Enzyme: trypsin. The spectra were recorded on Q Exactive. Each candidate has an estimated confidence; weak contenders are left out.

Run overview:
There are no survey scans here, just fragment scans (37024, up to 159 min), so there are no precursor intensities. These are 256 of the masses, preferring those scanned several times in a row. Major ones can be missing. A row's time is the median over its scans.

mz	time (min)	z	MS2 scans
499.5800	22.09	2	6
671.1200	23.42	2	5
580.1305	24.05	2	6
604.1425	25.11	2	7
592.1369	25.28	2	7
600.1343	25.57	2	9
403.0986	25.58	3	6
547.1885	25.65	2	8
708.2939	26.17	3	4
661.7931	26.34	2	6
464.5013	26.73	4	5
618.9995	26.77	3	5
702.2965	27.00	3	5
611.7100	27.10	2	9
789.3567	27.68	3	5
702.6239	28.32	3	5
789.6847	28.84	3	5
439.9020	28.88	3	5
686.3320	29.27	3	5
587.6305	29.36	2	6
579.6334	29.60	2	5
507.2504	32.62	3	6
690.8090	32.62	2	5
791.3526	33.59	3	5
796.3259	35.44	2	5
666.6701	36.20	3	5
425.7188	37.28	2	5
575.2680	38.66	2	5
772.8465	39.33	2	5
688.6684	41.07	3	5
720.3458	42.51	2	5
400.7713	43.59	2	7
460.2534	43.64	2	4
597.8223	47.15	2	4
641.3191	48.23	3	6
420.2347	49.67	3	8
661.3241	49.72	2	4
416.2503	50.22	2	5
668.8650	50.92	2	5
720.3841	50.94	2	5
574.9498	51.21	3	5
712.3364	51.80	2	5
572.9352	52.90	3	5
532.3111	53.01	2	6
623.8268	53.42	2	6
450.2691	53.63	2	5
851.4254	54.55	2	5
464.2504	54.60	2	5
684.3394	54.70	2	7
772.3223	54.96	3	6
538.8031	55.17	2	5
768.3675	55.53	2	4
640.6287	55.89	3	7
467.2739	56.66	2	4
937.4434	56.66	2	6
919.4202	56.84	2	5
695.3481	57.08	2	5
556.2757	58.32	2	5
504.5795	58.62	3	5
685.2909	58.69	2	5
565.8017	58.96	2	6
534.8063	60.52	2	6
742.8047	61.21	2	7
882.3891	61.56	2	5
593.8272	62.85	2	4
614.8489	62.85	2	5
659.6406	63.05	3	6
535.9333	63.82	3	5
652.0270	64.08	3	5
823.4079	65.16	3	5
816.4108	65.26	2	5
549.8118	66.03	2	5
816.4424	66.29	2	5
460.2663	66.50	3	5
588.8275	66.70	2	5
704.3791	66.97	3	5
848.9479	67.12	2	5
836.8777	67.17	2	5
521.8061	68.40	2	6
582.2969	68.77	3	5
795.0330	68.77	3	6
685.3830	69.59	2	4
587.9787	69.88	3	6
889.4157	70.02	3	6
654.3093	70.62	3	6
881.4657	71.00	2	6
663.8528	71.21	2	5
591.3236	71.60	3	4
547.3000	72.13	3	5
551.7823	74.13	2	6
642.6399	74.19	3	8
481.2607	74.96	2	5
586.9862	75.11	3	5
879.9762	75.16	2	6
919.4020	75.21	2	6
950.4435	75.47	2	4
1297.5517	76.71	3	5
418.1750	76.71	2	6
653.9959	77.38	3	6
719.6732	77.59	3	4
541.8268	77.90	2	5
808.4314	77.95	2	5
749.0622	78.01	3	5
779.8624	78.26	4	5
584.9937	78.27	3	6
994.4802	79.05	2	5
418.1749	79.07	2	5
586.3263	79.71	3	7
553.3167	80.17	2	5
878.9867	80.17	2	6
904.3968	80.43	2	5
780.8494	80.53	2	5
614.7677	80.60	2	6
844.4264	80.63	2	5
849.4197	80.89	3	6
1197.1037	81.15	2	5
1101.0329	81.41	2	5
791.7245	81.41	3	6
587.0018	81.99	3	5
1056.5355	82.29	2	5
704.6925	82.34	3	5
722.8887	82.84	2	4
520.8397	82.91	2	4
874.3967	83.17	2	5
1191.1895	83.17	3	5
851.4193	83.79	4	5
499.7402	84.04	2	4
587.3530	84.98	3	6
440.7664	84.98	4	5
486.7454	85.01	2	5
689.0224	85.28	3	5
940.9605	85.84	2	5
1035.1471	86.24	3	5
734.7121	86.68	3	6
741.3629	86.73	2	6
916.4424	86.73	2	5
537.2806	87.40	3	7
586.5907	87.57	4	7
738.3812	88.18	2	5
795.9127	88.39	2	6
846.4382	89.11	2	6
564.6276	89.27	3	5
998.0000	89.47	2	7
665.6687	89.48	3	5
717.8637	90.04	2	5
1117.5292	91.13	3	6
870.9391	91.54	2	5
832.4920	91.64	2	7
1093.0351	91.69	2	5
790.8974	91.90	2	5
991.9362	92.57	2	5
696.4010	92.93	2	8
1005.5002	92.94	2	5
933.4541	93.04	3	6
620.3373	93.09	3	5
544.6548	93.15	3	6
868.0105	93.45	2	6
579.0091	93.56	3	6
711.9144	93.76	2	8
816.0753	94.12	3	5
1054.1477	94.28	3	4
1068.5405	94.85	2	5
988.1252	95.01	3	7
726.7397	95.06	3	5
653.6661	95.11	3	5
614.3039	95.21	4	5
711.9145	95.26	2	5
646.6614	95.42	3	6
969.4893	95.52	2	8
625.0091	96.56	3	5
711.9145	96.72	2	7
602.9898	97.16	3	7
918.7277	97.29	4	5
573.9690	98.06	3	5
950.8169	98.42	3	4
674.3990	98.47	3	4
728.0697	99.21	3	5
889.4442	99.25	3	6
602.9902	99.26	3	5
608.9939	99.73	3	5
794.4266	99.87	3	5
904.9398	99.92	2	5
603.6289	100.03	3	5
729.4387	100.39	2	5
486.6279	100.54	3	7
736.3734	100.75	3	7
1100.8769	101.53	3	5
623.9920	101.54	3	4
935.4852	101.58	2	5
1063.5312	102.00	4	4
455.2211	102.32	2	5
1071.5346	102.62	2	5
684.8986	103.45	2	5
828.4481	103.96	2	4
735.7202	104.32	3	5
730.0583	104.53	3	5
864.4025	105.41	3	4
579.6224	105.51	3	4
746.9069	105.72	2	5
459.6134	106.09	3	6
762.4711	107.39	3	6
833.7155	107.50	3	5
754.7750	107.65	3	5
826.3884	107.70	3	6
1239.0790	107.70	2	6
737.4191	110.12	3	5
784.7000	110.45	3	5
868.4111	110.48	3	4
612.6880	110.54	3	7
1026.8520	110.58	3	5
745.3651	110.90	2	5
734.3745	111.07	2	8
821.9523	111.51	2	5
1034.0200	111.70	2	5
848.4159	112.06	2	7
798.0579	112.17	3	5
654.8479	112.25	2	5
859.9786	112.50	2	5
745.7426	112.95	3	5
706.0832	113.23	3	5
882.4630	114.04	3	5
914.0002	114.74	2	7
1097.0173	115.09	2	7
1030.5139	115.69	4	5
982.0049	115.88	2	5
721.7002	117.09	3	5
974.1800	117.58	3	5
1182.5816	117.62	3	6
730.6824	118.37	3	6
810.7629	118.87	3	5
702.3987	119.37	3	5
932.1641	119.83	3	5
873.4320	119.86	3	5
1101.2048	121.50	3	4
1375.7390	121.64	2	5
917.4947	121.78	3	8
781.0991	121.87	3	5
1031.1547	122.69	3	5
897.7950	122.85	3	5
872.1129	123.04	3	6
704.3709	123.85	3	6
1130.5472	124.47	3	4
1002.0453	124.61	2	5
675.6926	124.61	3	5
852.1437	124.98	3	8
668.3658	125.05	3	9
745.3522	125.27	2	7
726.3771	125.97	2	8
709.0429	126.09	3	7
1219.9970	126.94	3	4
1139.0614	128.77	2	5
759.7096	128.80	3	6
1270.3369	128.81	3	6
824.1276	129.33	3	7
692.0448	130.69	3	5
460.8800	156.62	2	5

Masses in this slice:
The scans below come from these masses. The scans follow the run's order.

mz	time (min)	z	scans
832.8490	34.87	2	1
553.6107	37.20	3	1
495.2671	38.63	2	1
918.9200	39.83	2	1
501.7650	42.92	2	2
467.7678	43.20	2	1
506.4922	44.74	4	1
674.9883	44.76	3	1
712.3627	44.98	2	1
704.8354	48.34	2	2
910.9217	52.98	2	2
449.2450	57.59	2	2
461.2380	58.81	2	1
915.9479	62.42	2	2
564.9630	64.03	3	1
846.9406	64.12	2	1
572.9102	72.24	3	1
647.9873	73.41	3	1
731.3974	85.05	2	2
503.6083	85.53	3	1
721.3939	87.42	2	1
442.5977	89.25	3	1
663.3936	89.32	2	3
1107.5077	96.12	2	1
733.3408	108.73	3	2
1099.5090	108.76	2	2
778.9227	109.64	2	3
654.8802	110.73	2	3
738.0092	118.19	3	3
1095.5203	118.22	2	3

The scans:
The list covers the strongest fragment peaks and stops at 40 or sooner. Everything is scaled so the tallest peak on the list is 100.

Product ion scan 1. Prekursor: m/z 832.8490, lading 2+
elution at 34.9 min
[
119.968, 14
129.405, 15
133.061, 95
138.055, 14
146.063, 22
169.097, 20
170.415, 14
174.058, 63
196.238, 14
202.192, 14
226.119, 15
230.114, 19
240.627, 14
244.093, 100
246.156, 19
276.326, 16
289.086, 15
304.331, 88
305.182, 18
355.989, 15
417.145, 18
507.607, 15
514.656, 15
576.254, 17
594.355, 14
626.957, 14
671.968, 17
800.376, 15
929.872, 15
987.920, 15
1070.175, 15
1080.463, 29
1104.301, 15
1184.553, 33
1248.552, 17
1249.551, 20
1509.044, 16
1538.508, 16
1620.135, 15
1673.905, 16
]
Top candidate: [+42.0106]-MDQPAGEQEQGM[+15.9949]GTK (prob. 90%)
Fragment ions: 174.058 = b1, 1184.553 = y12-64, 1080.463 = y10, 146.063 = a1, 1249.551 = y12 M+1, 417.145 = b3, 305.182 = y3, 1248.552 = y12, 576.254 = y11^2, 226.119 = int PAG, 289.086 = b2

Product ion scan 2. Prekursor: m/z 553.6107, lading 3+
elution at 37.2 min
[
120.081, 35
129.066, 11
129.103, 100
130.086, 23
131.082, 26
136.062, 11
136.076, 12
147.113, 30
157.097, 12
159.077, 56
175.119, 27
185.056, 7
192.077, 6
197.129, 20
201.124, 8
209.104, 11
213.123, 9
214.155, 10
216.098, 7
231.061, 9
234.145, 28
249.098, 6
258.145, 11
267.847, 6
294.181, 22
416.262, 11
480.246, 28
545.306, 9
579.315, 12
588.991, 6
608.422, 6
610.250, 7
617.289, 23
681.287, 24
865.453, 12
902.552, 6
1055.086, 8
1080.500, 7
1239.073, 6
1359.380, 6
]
Top candidate: TGVLAHSQAIANM[+15.9949]DSK (prob. 99%)
Fragment ions: 129.103 = y1-18, 159.077 = b2, 147.113 = y1, 234.145 = y2, 131.082 = a2, 681.287 = y6, 617.289 = y6-64, 130.086 = y1-17, 865.453 = b9, 258.145 = b3, 610.250 = y5, 1080.500 = y10

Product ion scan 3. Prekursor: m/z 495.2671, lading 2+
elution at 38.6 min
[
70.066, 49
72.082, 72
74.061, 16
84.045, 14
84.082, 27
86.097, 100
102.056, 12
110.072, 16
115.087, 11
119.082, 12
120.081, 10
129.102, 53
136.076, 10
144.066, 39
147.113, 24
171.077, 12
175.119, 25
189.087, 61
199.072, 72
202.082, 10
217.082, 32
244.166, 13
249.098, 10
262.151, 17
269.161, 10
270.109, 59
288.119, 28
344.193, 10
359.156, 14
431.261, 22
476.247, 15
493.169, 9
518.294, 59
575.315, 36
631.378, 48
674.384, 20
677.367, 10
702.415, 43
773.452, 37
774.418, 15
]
Top candidate: DTAALSGGGLK (prob. 99%)
Fragment ions: 86.097 = imm L/I, 199.072 = b2-18, 189.087 = a2, 270.109 = b3-18, 518.294 = y6, 129.102 = y1-18, 631.378 = y7, 702.415 = y8, 773.452 = y9, 217.082 = b2, 288.119 = b3, 84.082 = imm K-17, 147.113 = y1, 431.261 = y5, 74.061 = imm T, 359.156 = b4, 202.082 = int SGG

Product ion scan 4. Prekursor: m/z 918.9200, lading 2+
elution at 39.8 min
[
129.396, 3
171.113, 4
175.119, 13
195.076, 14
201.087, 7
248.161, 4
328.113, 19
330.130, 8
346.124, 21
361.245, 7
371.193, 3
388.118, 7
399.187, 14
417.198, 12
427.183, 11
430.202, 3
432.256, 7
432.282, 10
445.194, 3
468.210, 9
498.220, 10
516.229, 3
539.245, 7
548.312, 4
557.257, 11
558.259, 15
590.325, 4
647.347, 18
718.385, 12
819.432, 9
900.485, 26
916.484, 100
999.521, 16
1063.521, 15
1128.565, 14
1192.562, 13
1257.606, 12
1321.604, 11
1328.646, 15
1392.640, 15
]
Top candidate: ETDVAEEM[+15.9949]PTAGSASAVR (prob. 99%)
Fragment ions: 916.484 = y10, 346.124 = b3, 328.113 = b3-18, 647.347 = y7, 999.521 = y11-64, 1392.640 = y14, 1328.646 = y14-64, 1063.521 = y11, 1128.565 = y12-64, 175.119 = y1, 1192.562 = y12, 1257.606 = y13-64, 718.385 = y8, 417.198 = a4, 1321.604 = y13, 427.183 = b4-18, 498.220 = b5-18, 819.432 = y9, 330.130 = int AEE, 201.087 = int AE, 432.256 = y4, 171.113 = int VA, 590.325 = y6, 516.229 = b5, 445.194 = b4

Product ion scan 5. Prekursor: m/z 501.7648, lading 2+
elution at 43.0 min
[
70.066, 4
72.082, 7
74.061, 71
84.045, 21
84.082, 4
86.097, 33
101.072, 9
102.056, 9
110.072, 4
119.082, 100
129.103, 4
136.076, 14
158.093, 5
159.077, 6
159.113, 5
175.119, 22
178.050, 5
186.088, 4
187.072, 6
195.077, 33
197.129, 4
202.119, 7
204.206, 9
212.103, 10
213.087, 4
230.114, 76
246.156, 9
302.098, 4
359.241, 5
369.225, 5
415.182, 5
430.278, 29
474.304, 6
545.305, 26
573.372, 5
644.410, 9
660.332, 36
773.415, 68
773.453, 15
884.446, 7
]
Top candidate: TQLDDAIAR (prob. 99%)
Fragment ions: 230.114 = b2, 74.061 = a1, 773.415 = y7, 660.332 = y6, 86.097 = imm L/I, 430.278 = y4, 545.305 = y5, 175.119 = y1, 84.045 = imm Q-17, 212.103 = b2-18, 101.072 = imm Q, 246.156 = y2, 202.119 = a2, 884.446 = y8-17, 159.077 = int DA-28, 187.072 = int DA, 415.182 = int LDDA, 359.241 = y3, 158.093 = y1-17, 213.087 = b2-17, 302.098 = int DDA

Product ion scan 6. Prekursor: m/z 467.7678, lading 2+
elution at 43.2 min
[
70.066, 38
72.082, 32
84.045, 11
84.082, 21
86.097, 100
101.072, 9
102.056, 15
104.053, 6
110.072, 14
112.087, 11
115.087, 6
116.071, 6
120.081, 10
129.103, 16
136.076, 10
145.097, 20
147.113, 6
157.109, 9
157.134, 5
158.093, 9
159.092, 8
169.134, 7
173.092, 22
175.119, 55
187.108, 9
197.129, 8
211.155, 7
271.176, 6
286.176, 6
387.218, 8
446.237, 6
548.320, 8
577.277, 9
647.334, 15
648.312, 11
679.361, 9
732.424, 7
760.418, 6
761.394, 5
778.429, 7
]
Top candidate: RVMPYLR (prob. 99%)
Fragment ions: 86.097 = imm L/I, 175.119 = y1, 70.066 = imm P, 72.082 = imm V, 647.334 = b5, 112.087 = imm R-17, 136.076 = imm Y, 158.093 = y1-17, 157.109 = y1-18, 679.361 = y5, 387.218 = b3, 548.320 = y4, 778.429 = y6, 732.424 = a6, 760.418 = b6, 271.176 = y2-17, 104.053 = imm M
Further peaks fit a co-eluting peptide: TALAMGVDR (2+, m/z 467.24): 173.092 = b2, 286.176 = b3, 446.237 = y4, 577.277 = y5, 648.312 = y6, 761.394 = y7

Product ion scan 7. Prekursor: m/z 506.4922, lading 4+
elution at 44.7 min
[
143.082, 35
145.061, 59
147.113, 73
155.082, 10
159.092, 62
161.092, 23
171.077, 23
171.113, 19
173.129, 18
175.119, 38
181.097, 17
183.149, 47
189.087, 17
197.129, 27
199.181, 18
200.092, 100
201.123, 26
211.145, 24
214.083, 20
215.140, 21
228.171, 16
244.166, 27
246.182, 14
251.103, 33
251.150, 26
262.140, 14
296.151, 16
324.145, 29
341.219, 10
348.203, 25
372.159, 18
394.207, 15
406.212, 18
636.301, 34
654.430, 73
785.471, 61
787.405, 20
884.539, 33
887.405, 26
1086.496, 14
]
Top candidate: SGSTPLHWAAQGGHTEC[+57.0215]VK (prob. 90%)
Fragment ions: 147.113 = y1, 159.092 = imm W, 145.061 = b2, 636.301 = y5, 887.405 = y8, 348.203 = int PLH, 214.083 = b3-18, 406.212 = y3, 228.171 = y2-18, 246.182 = y2, 1086.496 = y10

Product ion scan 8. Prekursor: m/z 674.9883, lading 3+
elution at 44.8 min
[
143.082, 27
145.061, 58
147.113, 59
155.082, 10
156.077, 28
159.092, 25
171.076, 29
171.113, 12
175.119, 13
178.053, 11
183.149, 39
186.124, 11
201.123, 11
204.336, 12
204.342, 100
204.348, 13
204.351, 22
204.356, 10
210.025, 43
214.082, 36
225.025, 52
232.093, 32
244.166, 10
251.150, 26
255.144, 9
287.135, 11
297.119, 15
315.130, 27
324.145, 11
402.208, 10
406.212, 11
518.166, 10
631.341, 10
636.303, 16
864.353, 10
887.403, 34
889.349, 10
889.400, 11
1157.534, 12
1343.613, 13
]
The same neutral mass as scan 7, at another charge and at about the same time. Recurring here: scan 7's b2, y1, y3, y5 and y8.
Top candidate: SGSTPLHWAAQGGHTEC[+57.0215]VK (prob. 99%)
Fragment ions: 147.113 = y1, 145.061 = b2, 214.082 = b3-18, 887.403 = y8, 232.093 = b3, 315.130 = b4-18, 159.092 = imm W, 636.303 = y5, 1343.613 = y12, 1157.534 = y11, 406.212 = y3

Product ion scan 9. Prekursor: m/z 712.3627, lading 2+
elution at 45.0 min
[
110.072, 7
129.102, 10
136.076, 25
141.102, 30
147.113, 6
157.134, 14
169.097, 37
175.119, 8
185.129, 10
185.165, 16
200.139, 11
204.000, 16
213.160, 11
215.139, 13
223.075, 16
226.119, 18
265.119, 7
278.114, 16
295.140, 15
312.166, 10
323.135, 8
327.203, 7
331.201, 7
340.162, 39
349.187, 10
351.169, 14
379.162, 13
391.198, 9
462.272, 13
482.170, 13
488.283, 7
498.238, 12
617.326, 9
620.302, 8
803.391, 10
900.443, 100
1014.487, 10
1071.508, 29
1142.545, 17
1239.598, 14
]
Top candidate: LAPAGNPGEEELAR (prob. 99%)
Fragment ions: 900.443 = y8, 340.162 = int PAGN, 1071.508 = y10, 226.119 = int PAG, 1142.545 = y11, 157.134 = a2, 1239.598 = y12, 803.391 = y7, 1014.487 = y9, 185.129 = b2, 617.326 = y5, 620.302 = y12^2, 175.119 = y1, 488.283 = y4

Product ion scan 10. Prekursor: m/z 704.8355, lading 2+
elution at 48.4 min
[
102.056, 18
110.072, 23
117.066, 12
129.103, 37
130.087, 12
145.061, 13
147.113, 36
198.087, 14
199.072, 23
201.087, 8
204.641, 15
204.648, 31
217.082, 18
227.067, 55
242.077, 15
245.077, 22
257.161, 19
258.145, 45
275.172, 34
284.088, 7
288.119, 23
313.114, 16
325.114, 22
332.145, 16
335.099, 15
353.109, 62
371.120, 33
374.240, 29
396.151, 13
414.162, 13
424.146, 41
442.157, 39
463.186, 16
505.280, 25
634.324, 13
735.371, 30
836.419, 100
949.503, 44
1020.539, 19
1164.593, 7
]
Top candidate: EDGSAITTEMVQK (prob. 99%)
Fragment ions: 836.419 = y7, 227.067 = b2-18, 258.145 = y2-17, 949.503 = y8, 442.157 = b5-18, 129.103 = y1-18, 147.113 = y1, 275.172 = y2, 371.120 = b4-18, 735.371 = y6, 374.240 = y3, 505.280 = y4, 245.077 = b2, 1020.539 = y9, 257.161 = y2-18, 102.056 = a1, 217.082 = a2, 332.145 = int TTE, 463.186 = int TTEM, 634.324 = y5, 145.061 = int GS, 130.087 = y1-17, 117.066 = int GS-28, 284.088 = b3-18, 1164.593 = y11

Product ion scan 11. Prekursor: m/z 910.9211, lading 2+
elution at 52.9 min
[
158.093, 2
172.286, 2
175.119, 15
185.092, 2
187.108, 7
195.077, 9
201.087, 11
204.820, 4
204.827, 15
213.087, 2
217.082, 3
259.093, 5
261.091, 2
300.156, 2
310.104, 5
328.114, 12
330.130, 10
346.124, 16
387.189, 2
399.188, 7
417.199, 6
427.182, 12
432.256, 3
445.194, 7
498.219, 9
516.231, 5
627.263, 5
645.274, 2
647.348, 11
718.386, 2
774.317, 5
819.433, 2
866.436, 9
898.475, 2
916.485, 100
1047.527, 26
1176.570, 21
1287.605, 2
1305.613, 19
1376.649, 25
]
Against scan 4, this peptide measures about 16.00 Da lighter. Recurring here: that scan's b4, b5, y1, y4, y7, y8, y9 and y10. Moved by the same mass: scan 4's y11 to 1047.527, y12 to 1176.570, y13 to 1305.613, y14 to 1376.649.
Top candidate: ETDVAEEMPTAGSASAVR (prob. 99%)
Fragment ions: 916.485 = y10, 1047.527 = y11, 1376.649 = y14, 1176.570 = y12, 1305.613 = y13, 346.124 = b3, 175.119 = y1, 427.182 = b4-18, 328.114 = b3-18, 201.087 = int AE, 647.348 = y7, 330.130 = int AEE, 498.219 = b5-18, 445.194 = b4, 417.199 = a4, 516.231 = b5, 774.317 = b7, 627.263 = b6-18, 259.093 = int EE, 217.082 = int TD, 432.256 = y4, 300.156 = int VAE, 213.087 = b2-18, 1287.605 = y13-18, 645.274 = b6, 158.093 = y1-17, 387.189 = int TDVA, 819.433 = y9, 718.386 = y8, 261.091 = int EM, 898.475 = y10-18

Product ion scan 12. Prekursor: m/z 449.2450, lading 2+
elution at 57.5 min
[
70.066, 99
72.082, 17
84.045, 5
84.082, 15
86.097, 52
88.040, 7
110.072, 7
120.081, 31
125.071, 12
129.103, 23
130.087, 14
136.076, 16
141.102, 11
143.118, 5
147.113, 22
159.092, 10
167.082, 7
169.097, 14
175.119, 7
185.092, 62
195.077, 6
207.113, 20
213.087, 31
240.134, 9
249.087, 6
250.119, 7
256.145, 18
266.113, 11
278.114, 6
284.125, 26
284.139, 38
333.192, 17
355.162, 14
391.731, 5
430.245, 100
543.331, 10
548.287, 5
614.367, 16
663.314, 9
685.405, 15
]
Top candidate: DPAAIPWK (prob. 99%)
Fragment ions: 430.245 = y3, 70.066 = imm P, 185.092 = a2, 86.097 = imm L/I, 284.139 = int PW, 213.087 = b2, 284.125 = b3, 129.103 = y1-18, 147.113 = y1, 256.145 = int PW-28, 333.192 = y2, 614.367 = y5, 84.082 = imm K-17, 685.405 = y6, 130.087 = y1-17, 355.162 = b4, 169.097 = int PA, 266.113 = b3-18, 141.102 = int PA-28, 159.092 = imm W, 543.331 = y4, 240.134 = int PAA, 88.040 = a1, 195.077 = b2-18, 391.731 = y7^2

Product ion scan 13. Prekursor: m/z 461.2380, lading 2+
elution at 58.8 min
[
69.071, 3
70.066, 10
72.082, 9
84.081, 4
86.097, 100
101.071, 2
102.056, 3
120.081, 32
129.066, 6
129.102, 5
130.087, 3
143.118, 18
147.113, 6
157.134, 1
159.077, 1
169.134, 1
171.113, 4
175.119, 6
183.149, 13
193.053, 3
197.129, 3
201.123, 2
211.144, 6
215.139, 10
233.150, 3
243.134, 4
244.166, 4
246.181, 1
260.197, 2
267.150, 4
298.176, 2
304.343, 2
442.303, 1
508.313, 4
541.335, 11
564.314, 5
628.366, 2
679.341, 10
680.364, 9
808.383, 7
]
Top candidate: IEDFLER (prob. 55%)
Fragment ions: 86.097 = imm L/I, 120.081 = imm F, 679.341 = y5, 215.139 = a2, 808.383 = y6, 175.119 = y1, 564.314 = y4, 243.134 = b2, 102.056 = imm E

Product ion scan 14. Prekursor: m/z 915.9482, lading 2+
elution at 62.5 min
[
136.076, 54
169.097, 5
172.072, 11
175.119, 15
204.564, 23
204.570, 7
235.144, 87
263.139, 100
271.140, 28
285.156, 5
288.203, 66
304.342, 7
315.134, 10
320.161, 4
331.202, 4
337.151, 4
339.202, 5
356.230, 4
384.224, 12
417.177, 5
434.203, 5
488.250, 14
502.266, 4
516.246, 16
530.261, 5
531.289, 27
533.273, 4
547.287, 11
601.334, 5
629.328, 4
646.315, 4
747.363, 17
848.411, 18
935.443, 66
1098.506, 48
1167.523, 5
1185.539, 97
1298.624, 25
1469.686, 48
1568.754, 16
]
Top candidate: VYVGNLSYSTTDQDLR (prob. 99%)
Fragment ions: 263.139 = b2, 1185.539 = y10, 235.144 = a2, 288.203 = y2, 935.443 = y8, 136.076 = imm Y, 1469.686 = y13, 1098.506 = y9, 271.140 = int VGN, 531.289 = y4, 1298.624 = y11, 848.411 = y7, 747.363 = y6, 516.246 = b5-17, 1568.754 = y14, 175.119 = y1, 384.224 = int VGNL, 172.072 = int GN, 285.156 = int GNL, 1167.523 = y10-18, 434.203 = int YVGN, 320.161 = int YVG, 646.315 = y5, 629.328 = b6-17, 533.273 = b5

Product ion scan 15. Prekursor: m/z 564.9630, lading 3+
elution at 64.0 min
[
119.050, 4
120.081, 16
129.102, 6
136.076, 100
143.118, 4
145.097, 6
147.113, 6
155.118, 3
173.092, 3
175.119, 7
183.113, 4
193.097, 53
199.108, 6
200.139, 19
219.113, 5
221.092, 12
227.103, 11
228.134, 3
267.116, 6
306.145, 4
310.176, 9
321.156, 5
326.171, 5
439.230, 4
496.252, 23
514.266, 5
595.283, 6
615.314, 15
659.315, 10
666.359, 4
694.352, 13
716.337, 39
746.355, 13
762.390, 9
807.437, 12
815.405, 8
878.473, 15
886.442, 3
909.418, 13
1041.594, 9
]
Top candidate: TALDHGVLAVGYGTYR (prob. 99%)
Fragment ions: 136.076 = imm Y, 193.097 = int GY-28, 716.337 = y6, 496.252 = y4, 878.473 = b9, 694.352 = b7, 221.092 = int GY, 807.437 = b8, 659.315 = y5, 815.405 = y7, 175.119 = y1, 595.283 = b6, 145.097 = a2, 321.156 = y2-17, 666.359 = a7, 439.230 = y3, 228.134 = int AVG, 886.442 = y8, 173.092 = b2

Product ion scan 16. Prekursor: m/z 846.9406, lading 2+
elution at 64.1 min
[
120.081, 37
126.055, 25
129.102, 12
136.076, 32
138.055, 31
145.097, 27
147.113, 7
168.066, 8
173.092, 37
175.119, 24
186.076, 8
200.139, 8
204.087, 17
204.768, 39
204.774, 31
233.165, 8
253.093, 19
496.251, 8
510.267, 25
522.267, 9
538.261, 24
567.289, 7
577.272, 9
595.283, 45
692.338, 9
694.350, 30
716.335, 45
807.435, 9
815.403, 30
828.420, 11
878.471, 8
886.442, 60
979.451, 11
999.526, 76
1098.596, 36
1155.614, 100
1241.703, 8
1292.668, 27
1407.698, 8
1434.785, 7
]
The same neutral mass as scan 15, at another charge and at about the same time. Recurring here: that scan's b7, b8, b9, y1, y4, y6, y7 and y8.
Top candidate: TALDHGVLAVGYGTYR (prob. 99%)
Fragment ions: 1155.614 = y11, 999.526 = y9, 886.442 = y8, 716.335 = y6, 595.283 = b6, 173.092 = b2, 1098.596 = y10, 136.076 = imm Y, 694.350 = b7, 815.403 = y7, 145.097 = a2, 1292.668 = y12, 510.267 = a5, 175.119 = y1, 538.261 = b5, 253.093 = int DH, 577.272 = b6-18, 807.435 = b8, 1407.698 = y13, 496.251 = y4, 878.471 = b9, 567.289 = a6

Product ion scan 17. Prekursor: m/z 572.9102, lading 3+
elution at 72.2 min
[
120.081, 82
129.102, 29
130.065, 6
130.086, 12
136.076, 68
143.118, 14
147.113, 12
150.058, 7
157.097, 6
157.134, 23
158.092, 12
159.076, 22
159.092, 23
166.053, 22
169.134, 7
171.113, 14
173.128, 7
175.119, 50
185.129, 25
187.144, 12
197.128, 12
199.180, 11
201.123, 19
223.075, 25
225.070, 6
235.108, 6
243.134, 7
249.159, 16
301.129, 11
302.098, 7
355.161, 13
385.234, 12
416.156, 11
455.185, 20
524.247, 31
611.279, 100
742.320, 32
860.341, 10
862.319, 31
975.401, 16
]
Top candidate: MWHYDELMSGYER (prob. 99%)
Fragment ions: 611.279 = y5, 136.076 = imm Y, 175.119 = y1, 742.320 = y6, 524.247 = y4, 862.319 = b6, 159.092 = imm W, 455.185 = b3, 975.401 = b7, 158.092 = y1-17, 416.156 = int HYD, 301.129 = int HY, 243.134 = int EL

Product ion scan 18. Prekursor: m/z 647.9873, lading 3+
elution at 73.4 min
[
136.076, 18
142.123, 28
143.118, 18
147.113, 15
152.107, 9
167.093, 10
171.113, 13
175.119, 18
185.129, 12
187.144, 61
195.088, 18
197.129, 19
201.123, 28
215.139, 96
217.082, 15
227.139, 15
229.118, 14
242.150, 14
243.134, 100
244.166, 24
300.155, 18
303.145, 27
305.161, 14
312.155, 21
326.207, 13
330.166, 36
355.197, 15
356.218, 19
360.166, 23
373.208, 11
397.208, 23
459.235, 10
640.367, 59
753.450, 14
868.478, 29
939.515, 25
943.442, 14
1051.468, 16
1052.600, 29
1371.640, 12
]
Top candidate: ITDLQAQTQHFAEVGHF (prob. 90%)
Fragment ions: 215.139 = b2, 187.144 = a2, 330.166 = b3, 303.145 = y2, 360.166 = y3, 312.155 = b3-18, 197.129 = b2-18, 300.155 = int AEV, 943.442 = y8, 1371.640 = y12, 459.235 = y4

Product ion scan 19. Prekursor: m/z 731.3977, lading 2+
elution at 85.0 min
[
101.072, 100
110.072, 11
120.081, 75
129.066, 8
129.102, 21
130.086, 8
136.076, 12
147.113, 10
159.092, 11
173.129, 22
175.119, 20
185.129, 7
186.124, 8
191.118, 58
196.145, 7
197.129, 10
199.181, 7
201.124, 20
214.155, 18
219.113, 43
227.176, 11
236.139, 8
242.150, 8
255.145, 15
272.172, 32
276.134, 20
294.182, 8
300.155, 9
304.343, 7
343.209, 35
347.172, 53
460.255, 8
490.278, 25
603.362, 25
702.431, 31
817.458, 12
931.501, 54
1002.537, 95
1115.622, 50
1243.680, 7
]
Top candidate: AFQIANDVLFAPR (prob. 99%)
Fragment ions: 101.072 = imm Q, 1002.537 = y9, 120.081 = imm F, 191.118 = a2, 931.501 = y8, 347.172 = b3, 1115.622 = y10, 219.113 = b2, 343.209 = y3, 272.172 = y2, 702.431 = y6, 490.278 = y4, 603.362 = y5, 175.119 = y1, 276.134 = int FQ, 214.155 = int QI-28, 255.145 = y2-17, 817.458 = y7, 242.150 = int QI, 460.255 = b4, 1243.680 = y11, 185.129 = int IA

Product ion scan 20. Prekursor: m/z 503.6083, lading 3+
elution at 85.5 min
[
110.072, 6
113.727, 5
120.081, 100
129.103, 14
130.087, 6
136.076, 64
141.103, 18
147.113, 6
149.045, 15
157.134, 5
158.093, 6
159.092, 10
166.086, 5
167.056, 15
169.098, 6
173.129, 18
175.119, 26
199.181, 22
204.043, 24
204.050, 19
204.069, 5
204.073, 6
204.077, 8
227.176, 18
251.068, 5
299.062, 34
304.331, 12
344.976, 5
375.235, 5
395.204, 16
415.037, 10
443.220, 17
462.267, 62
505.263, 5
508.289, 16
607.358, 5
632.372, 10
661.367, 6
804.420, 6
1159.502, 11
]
Top candidate: LLFPAYGDGISSLR (prob. 90%)
Fragment ions: 120.081 = imm F, 136.076 = imm Y, 462.267 = y4, 175.119 = y1, 199.181 = a2, 227.176 = b2, 141.103 = int PA-28, 632.372 = y6, 169.098 = int PA, 158.093 = y1-17, 804.420 = y8, 375.235 = y3

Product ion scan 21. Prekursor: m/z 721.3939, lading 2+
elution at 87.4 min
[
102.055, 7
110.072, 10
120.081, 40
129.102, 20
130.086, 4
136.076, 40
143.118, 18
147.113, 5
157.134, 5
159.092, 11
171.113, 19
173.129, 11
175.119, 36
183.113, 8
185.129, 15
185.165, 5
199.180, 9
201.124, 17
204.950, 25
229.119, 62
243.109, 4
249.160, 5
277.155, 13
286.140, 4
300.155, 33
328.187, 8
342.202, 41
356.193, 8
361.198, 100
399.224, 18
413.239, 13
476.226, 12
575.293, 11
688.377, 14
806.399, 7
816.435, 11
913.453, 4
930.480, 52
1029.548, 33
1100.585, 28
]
Top candidate: IDLAVNQIVDWR (prob. 99%)
Fragment ions: 361.198 = y2, 229.119 = b2, 930.480 = y7, 342.202 = b3, 175.119 = y1, 300.155 = int DLA, 1029.548 = y8, 1100.585 = y9, 171.113 = int AV, 143.118 = int AV-28, 399.224 = int DLAV, 201.124 = a2, 185.129 = int LA, 688.377 = y5, 413.239 = b4, 476.226 = y3, 816.435 = y6, 159.092 = imm W, 575.293 = y4, 356.193 = int NQI, 328.187 = int IVD, 157.134 = int LA-28, 243.109 = int NQ, 913.453 = y7-17

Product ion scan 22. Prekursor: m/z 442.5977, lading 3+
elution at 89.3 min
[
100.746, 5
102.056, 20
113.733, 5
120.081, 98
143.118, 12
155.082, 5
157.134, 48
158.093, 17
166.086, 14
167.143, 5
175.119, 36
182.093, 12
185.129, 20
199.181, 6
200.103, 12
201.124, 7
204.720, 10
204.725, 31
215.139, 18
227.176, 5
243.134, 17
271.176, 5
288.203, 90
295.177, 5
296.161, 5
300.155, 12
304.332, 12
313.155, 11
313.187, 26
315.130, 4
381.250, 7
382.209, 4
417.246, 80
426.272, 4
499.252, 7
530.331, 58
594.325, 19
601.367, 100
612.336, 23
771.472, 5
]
Top candidate: QAILEGLAIELR (prob. 99%)
Fragment ions: 601.367 = y5, 288.203 = y2, 417.246 = y3, 530.331 = y4, 157.134 = int AI-28, 175.119 = y1, 313.187 = b3, 612.336 = b6, 185.129 = int AI, 102.056 = imm E, 594.325 = b6-18, 215.139 = int LE-28, 158.093 = y1-17, 243.134 = int LE, 300.155 = int LEG, 200.103 = b2, 182.093 = b2-18, 199.181 = int IL-28, 295.177 = b3-18, 227.176 = int IL, 296.161 = b3-17, 271.176 = y2-17, 771.472 = y7, 426.272 = b4

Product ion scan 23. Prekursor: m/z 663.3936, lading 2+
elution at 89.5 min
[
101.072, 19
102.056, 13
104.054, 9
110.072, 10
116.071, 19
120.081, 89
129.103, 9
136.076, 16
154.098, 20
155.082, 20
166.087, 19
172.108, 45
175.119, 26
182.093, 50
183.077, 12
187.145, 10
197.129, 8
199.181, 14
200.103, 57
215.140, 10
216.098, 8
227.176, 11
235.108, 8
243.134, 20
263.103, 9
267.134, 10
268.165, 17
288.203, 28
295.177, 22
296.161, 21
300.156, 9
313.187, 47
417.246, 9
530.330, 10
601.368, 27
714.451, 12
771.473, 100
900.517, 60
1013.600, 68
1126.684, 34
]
Same neutral mass as scan 22, in a different charge state and at about the same time. The peaks in common include that scan's b2, b3, y1, y2, y3, y4, y5 and y7.
Top candidate: QAILEGLAIELR (prob. 99%)
Fragment ions: 771.473 = y7, 1013.600 = y9, 900.517 = y8, 200.103 = b2, 182.093 = b2-18, 313.187 = b3, 172.108 = a2, 1126.684 = y10, 288.203 = y2, 601.368 = y5, 175.119 = y1, 295.177 = b3-18, 296.161 = b3-17, 243.134 = int LE, 101.072 = a1, 199.181 = int IL-28, 102.056 = imm E, 714.451 = y6, 183.077 = b2-17, 227.176 = int IL, 530.330 = y4, 215.140 = int LE-28, 417.246 = y3, 300.156 = int LEG

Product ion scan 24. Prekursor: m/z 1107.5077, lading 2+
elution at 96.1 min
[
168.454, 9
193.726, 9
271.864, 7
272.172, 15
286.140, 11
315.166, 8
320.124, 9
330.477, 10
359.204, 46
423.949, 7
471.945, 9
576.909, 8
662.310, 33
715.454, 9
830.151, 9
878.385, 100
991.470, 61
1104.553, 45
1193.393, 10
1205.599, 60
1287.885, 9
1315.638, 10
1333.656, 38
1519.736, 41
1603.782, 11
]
Top candidate: IDGFDM[+15.9949]WQTLLSESTDSPR (prob. 99%)
Fragment ions: 878.385 = y8, 991.470 = y9, 1205.599 = y11, 359.204 = y3, 1104.553 = y10, 1519.736 = y13, 1333.656 = y12, 662.310 = y6, 272.172 = y2, 286.140 = b3, 1315.638 = y12-18, 320.124 = int DGF

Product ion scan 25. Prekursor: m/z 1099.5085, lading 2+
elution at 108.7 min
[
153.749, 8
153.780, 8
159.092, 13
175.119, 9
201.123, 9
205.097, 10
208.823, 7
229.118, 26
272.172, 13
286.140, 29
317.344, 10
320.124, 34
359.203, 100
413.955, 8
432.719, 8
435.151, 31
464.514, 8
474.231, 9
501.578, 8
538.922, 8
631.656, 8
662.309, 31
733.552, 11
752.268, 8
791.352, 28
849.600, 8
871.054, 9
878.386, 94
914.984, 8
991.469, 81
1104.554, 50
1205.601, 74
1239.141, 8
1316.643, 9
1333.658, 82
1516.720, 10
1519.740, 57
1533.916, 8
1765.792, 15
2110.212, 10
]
Compared with scan 24, the neutral mass is about 16.00 Da lighter. The peaks in common include that scan's y3, y6, y8, y9, y10, y11, y12 and y13.
Top candidate: IDGFDMWQTLLSESTDSPR (prob. 99%)
Fragment ions: 359.203 = y3, 878.386 = y8, 1333.658 = y12, 991.469 = y9, 1205.601 = y11, 1519.740 = y13, 1104.554 = y10, 320.124 = int DGF, 435.151 = int DGFD, 662.309 = y6, 286.140 = b3, 791.352 = y7, 229.118 = b2, 1765.792 = y15, 159.092 = imm W, 272.172 = y2, 205.097 = int GF, 474.231 = y4, 1316.643 = y12-17, 201.123 = a2, 175.119 = y1

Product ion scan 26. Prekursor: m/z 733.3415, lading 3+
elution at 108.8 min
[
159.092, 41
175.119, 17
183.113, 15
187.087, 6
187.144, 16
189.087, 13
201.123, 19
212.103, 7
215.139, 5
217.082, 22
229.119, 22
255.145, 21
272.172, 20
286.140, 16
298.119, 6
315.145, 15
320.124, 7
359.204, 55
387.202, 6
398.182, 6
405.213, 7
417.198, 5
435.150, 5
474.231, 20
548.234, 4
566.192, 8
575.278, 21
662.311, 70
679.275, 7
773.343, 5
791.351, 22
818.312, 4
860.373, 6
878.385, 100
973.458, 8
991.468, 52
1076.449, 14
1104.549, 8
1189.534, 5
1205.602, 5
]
Same neutral mass as scan 25, at another charge and at about the same time. Shared peaks include scan 25's y3, y4, y6, y7, y8, y9, y10 and y11.
Top candidate: IDGFDMWQTLLSESTDSPR (prob. 99%)
Fragment ions: 878.385 = y8, 662.311 = y6, 359.204 = y3, 991.468 = y9, 159.092 = imm W, 791.351 = y7, 229.119 = b2, 217.082 = int SE, 255.145 = y2-17, 575.278 = y5, 474.231 = y4, 272.172 = y2, 201.123 = a2, 175.119 = y1, 187.144 = int TL-28, 286.140 = b3, 315.145 = int WQ, 1076.449 = b9-18, 189.087 = int ST, 1104.549 = y10, 973.458 = y9-18, 320.124 = int DGF, 679.275 = b6, 860.373 = y8-18, 215.139 = int TL, 435.150 = int DGFD, 1205.602 = y11, 773.343 = y7-18, 417.198 = int LSES, 1189.534 = b10-18, 548.234 = b5

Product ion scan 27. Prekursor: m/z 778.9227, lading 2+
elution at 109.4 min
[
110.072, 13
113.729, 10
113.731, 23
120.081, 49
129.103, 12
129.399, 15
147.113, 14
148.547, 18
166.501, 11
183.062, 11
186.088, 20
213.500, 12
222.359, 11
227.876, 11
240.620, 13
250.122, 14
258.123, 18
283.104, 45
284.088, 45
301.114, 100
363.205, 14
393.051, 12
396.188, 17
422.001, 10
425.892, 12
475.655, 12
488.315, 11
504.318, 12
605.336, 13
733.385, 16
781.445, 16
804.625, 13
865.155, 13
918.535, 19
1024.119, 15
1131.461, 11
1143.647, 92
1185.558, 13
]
Top candidate: QGDLPQTLVELLCK (prob. 99%)
Fragment ions: 301.114 = b3, 1143.647 = y10, 283.104 = b3-18, 284.088 = b3-17, 186.088 = b2, 918.535 = y8, 396.188 = b4-18, 250.122 = y2, 363.205 = y3, 147.113 = y1, 605.336 = y5, 129.103 = y1-18

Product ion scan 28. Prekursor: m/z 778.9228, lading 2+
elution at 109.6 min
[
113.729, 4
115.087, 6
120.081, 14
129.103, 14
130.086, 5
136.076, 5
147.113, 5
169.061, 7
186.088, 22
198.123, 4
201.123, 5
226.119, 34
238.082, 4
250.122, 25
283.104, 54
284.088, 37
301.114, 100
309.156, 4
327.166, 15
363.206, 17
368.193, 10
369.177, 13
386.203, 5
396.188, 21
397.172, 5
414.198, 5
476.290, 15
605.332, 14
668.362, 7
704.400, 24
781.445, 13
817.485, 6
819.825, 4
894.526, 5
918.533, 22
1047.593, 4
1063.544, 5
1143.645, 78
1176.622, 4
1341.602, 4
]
The same precursor as scan 27 and at about the same time. Recurring here: that scan's b2, b3, y1, y2, y3, y5, y8 and y10.
Top candidate: QGDLPQTLVELLCK (prob. 99%)
Fragment ions: 301.114 = b3, 1143.645 = y10, 283.104 = b3-18, 284.088 = b3-17, 226.119 = int PQ, 250.122 = y2, 704.400 = y6, 186.088 = b2, 918.533 = y8, 396.188 = b4-18, 363.206 = y3, 476.290 = y4, 327.166 = int PQT, 605.332 = y5, 129.103 = y1-18, 668.362 = int PQTLVE, 169.061 = b2-17, 817.485 = y7, 386.203 = a4, 1063.544 = b10-18, 147.113 = y1, 414.198 = b4, 130.086 = y1-17, 397.172 = b4-17, 309.156 = int PQT-18, 198.123 = int PQ-28, 1176.622 = b11-18

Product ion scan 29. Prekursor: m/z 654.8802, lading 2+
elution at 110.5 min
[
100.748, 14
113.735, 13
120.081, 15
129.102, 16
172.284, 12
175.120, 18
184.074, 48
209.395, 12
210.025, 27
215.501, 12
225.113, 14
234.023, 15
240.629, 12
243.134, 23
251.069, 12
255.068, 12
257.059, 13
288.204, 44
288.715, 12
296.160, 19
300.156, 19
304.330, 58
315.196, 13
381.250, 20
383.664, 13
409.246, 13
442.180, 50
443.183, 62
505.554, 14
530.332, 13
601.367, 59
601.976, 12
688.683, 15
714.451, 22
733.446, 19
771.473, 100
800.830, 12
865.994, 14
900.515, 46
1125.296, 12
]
Against scan 22, the neutral mass is about 17.03 Da lighter. Shared peaks include that scan's y1, y2, y4, y5 and y7. Shifted by that mass: that scan's b3 to 296.160, b4 to 409.246.
Top candidate: [-17.0265]-QAILEGLAIELR (prob. 99%)
Fragment ions: 771.473 = y7, 601.367 = y5, 900.515 = y8, 288.204 = y2, 714.451 = y6, 381.250 = a4, 300.156 = int LEG, 296.160 = b3, 175.120 = y1, 530.332 = y4, 409.246 = b4

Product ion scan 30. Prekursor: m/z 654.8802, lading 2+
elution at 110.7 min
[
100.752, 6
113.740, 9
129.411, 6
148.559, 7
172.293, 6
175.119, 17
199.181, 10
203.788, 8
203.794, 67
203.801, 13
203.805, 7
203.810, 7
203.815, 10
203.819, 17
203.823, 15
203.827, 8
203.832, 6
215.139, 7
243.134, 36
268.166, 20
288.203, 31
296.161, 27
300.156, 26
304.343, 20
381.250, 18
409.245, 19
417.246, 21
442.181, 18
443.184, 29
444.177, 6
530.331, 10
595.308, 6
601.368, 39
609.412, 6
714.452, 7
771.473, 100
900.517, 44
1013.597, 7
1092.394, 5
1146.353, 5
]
The same precursor as scan 29 and at about the same time. Recurring here: that scan's b4, y1, y2, y4, y5, y6, y7 and y8.
Top candidate: [-17.0265]-QAILEGLAIELR (prob. 99%)
Fragment ions: 771.473 = y7, 900.517 = y8, 601.368 = y5, 243.134 = int LE, 288.203 = y2, 296.161 = b3, 300.156 = int LEG, 417.246 = y3, 268.166 = a3, 409.245 = b4, 381.250 = a4, 175.119 = y1, 530.331 = y4, 714.452 = y6, 215.139 = int LE-28, 1013.597 = y9, 595.308 = b6

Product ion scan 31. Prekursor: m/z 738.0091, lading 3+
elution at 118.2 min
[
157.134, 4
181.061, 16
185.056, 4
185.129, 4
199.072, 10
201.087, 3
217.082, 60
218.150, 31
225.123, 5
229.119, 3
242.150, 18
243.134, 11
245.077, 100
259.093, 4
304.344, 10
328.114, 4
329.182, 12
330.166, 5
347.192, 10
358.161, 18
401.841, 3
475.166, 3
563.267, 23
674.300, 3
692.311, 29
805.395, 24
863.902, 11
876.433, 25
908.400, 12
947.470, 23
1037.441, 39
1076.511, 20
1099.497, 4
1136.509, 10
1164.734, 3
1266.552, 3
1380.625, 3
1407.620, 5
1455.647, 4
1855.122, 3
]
Top candidate: DELQSALEEVEAALESEEAK + a sodium ion in place of a proton (+21.982 Da) (site open) (prob. 90%)
Fragment ions: 245.077 = b2, 217.082 = a2, 1037.441 = b9, 218.150 = y2, 692.311 = y6, 876.433 = y8, 805.395 = y7, 947.470 = y9, 563.267 = y5, 1076.511 = y10, 242.150 = int LQ, 358.161 = b3, 908.400 = b8, 329.182 = y3-18, 863.902 = y16^2, 243.134 = int EL, 347.192 = y3, 1136.509 = b10, 1407.620 = b13, 330.166 = a3, 225.123 = int EL-18, 259.093 = int EE, 1455.647 = y13, 185.129 = int AL, 157.134 = int AL-28, 674.300 = y6-18, 475.166 = int ESEE, 201.087 = int EA, 229.119 = int EV

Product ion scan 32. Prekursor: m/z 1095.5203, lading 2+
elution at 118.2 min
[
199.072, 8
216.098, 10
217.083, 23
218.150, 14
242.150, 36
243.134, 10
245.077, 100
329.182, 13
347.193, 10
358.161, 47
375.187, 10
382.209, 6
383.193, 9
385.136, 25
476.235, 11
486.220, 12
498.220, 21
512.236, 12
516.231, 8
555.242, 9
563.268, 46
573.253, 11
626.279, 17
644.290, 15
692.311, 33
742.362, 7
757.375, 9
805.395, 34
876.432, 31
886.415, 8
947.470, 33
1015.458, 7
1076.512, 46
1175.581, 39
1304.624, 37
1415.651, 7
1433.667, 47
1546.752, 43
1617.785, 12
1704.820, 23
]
Compared with scan 31, the neutral mass is about 21.98 Da lighter. Shared peaks include that scan's y2, y3, y5, y6, y7, y8, y9 and y10. Shifted by that mass: scan 31's b8 to 886.415, b9 to 1015.458, y13 to 1433.667.
Top candidate: DELQSALEEVEAALESEEAK (prob. 99%)
Fragment ions: 245.077 = b2, 1433.667 = y13, 358.161 = b3, 563.268 = y5, 1076.512 = y10, 1546.752 = y14, 1175.581 = y11, 1304.624 = y12, 242.150 = int LQ, 805.395 = y7, 947.470 = y9, 692.311 = y6, 876.432 = y8, 1704.820 = y16, 217.083 = a2, 626.279 = b6-18, 644.290 = b6, 218.150 = y2, 329.182 = y3-18, 1617.785 = y15, 486.220 = b4, 476.235 = y4, 573.253 = b5, 216.098 = int QS, 347.193 = y3, 243.134 = int EL, 757.375 = b7, 555.242 = b5-18, 886.415 = b8, 1415.651 = y13-18, 1015.458 = b9

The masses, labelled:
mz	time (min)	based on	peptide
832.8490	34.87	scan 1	[+42.0106]-MDQPAGEQEQGM[+15.9949]GTK
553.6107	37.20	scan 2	TGVLAHSQAIANM[+15.9949]DSK
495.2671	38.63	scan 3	DTAALSGGGLK
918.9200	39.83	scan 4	ETDVAEEM[+15.9949]PTAGSASAVR
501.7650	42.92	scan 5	TQLDDAIAR
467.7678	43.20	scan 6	RVMPYLR
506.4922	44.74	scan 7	SGSTPLHWAAQGGHTEC[+57.0215]VK
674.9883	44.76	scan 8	SGSTPLHWAAQGGHTEC[+57.0215]VK
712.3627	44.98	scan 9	LAPAGNPGEEELAR
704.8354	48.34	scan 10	EDGSAITTEMVQK
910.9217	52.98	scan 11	ETDVAEEMPTAGSASAVR
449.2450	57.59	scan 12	DPAAIPWK
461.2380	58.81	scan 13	IEDFLER (uncertain)
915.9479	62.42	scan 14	VYVGNLSYSTTDQDLR
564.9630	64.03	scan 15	TALDHGVLAVGYGTYR
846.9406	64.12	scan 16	TALDHGVLAVGYGTYR
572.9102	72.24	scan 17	MWHYDELMSGYER
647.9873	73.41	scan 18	ITDLQAQTQHFAEVGHF
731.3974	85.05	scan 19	AFQIANDVLFAPR
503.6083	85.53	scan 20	LLFPAYGDGISSLR
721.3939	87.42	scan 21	IDLAVNQIVDWR
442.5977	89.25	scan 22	QAILEGLAIELR
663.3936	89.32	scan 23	QAILEGLAIELR
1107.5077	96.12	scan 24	IDGFDM[+15.9949]WQTLLSESTDSPR
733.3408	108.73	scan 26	IDGFDMWQTLLSESTDSPR
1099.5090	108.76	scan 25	IDGFDMWQTLLSESTDSPR
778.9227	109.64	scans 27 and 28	QGDLPQTLVELLCK
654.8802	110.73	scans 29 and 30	[-17.0265]-QAILEGLAIELR
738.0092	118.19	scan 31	DELQSALEEVEAALESEEAK, carrying a sodium ion in place of a proton (+21.982 Da) at an undetermined site
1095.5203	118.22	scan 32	DELQSALEEVEAALESEEAK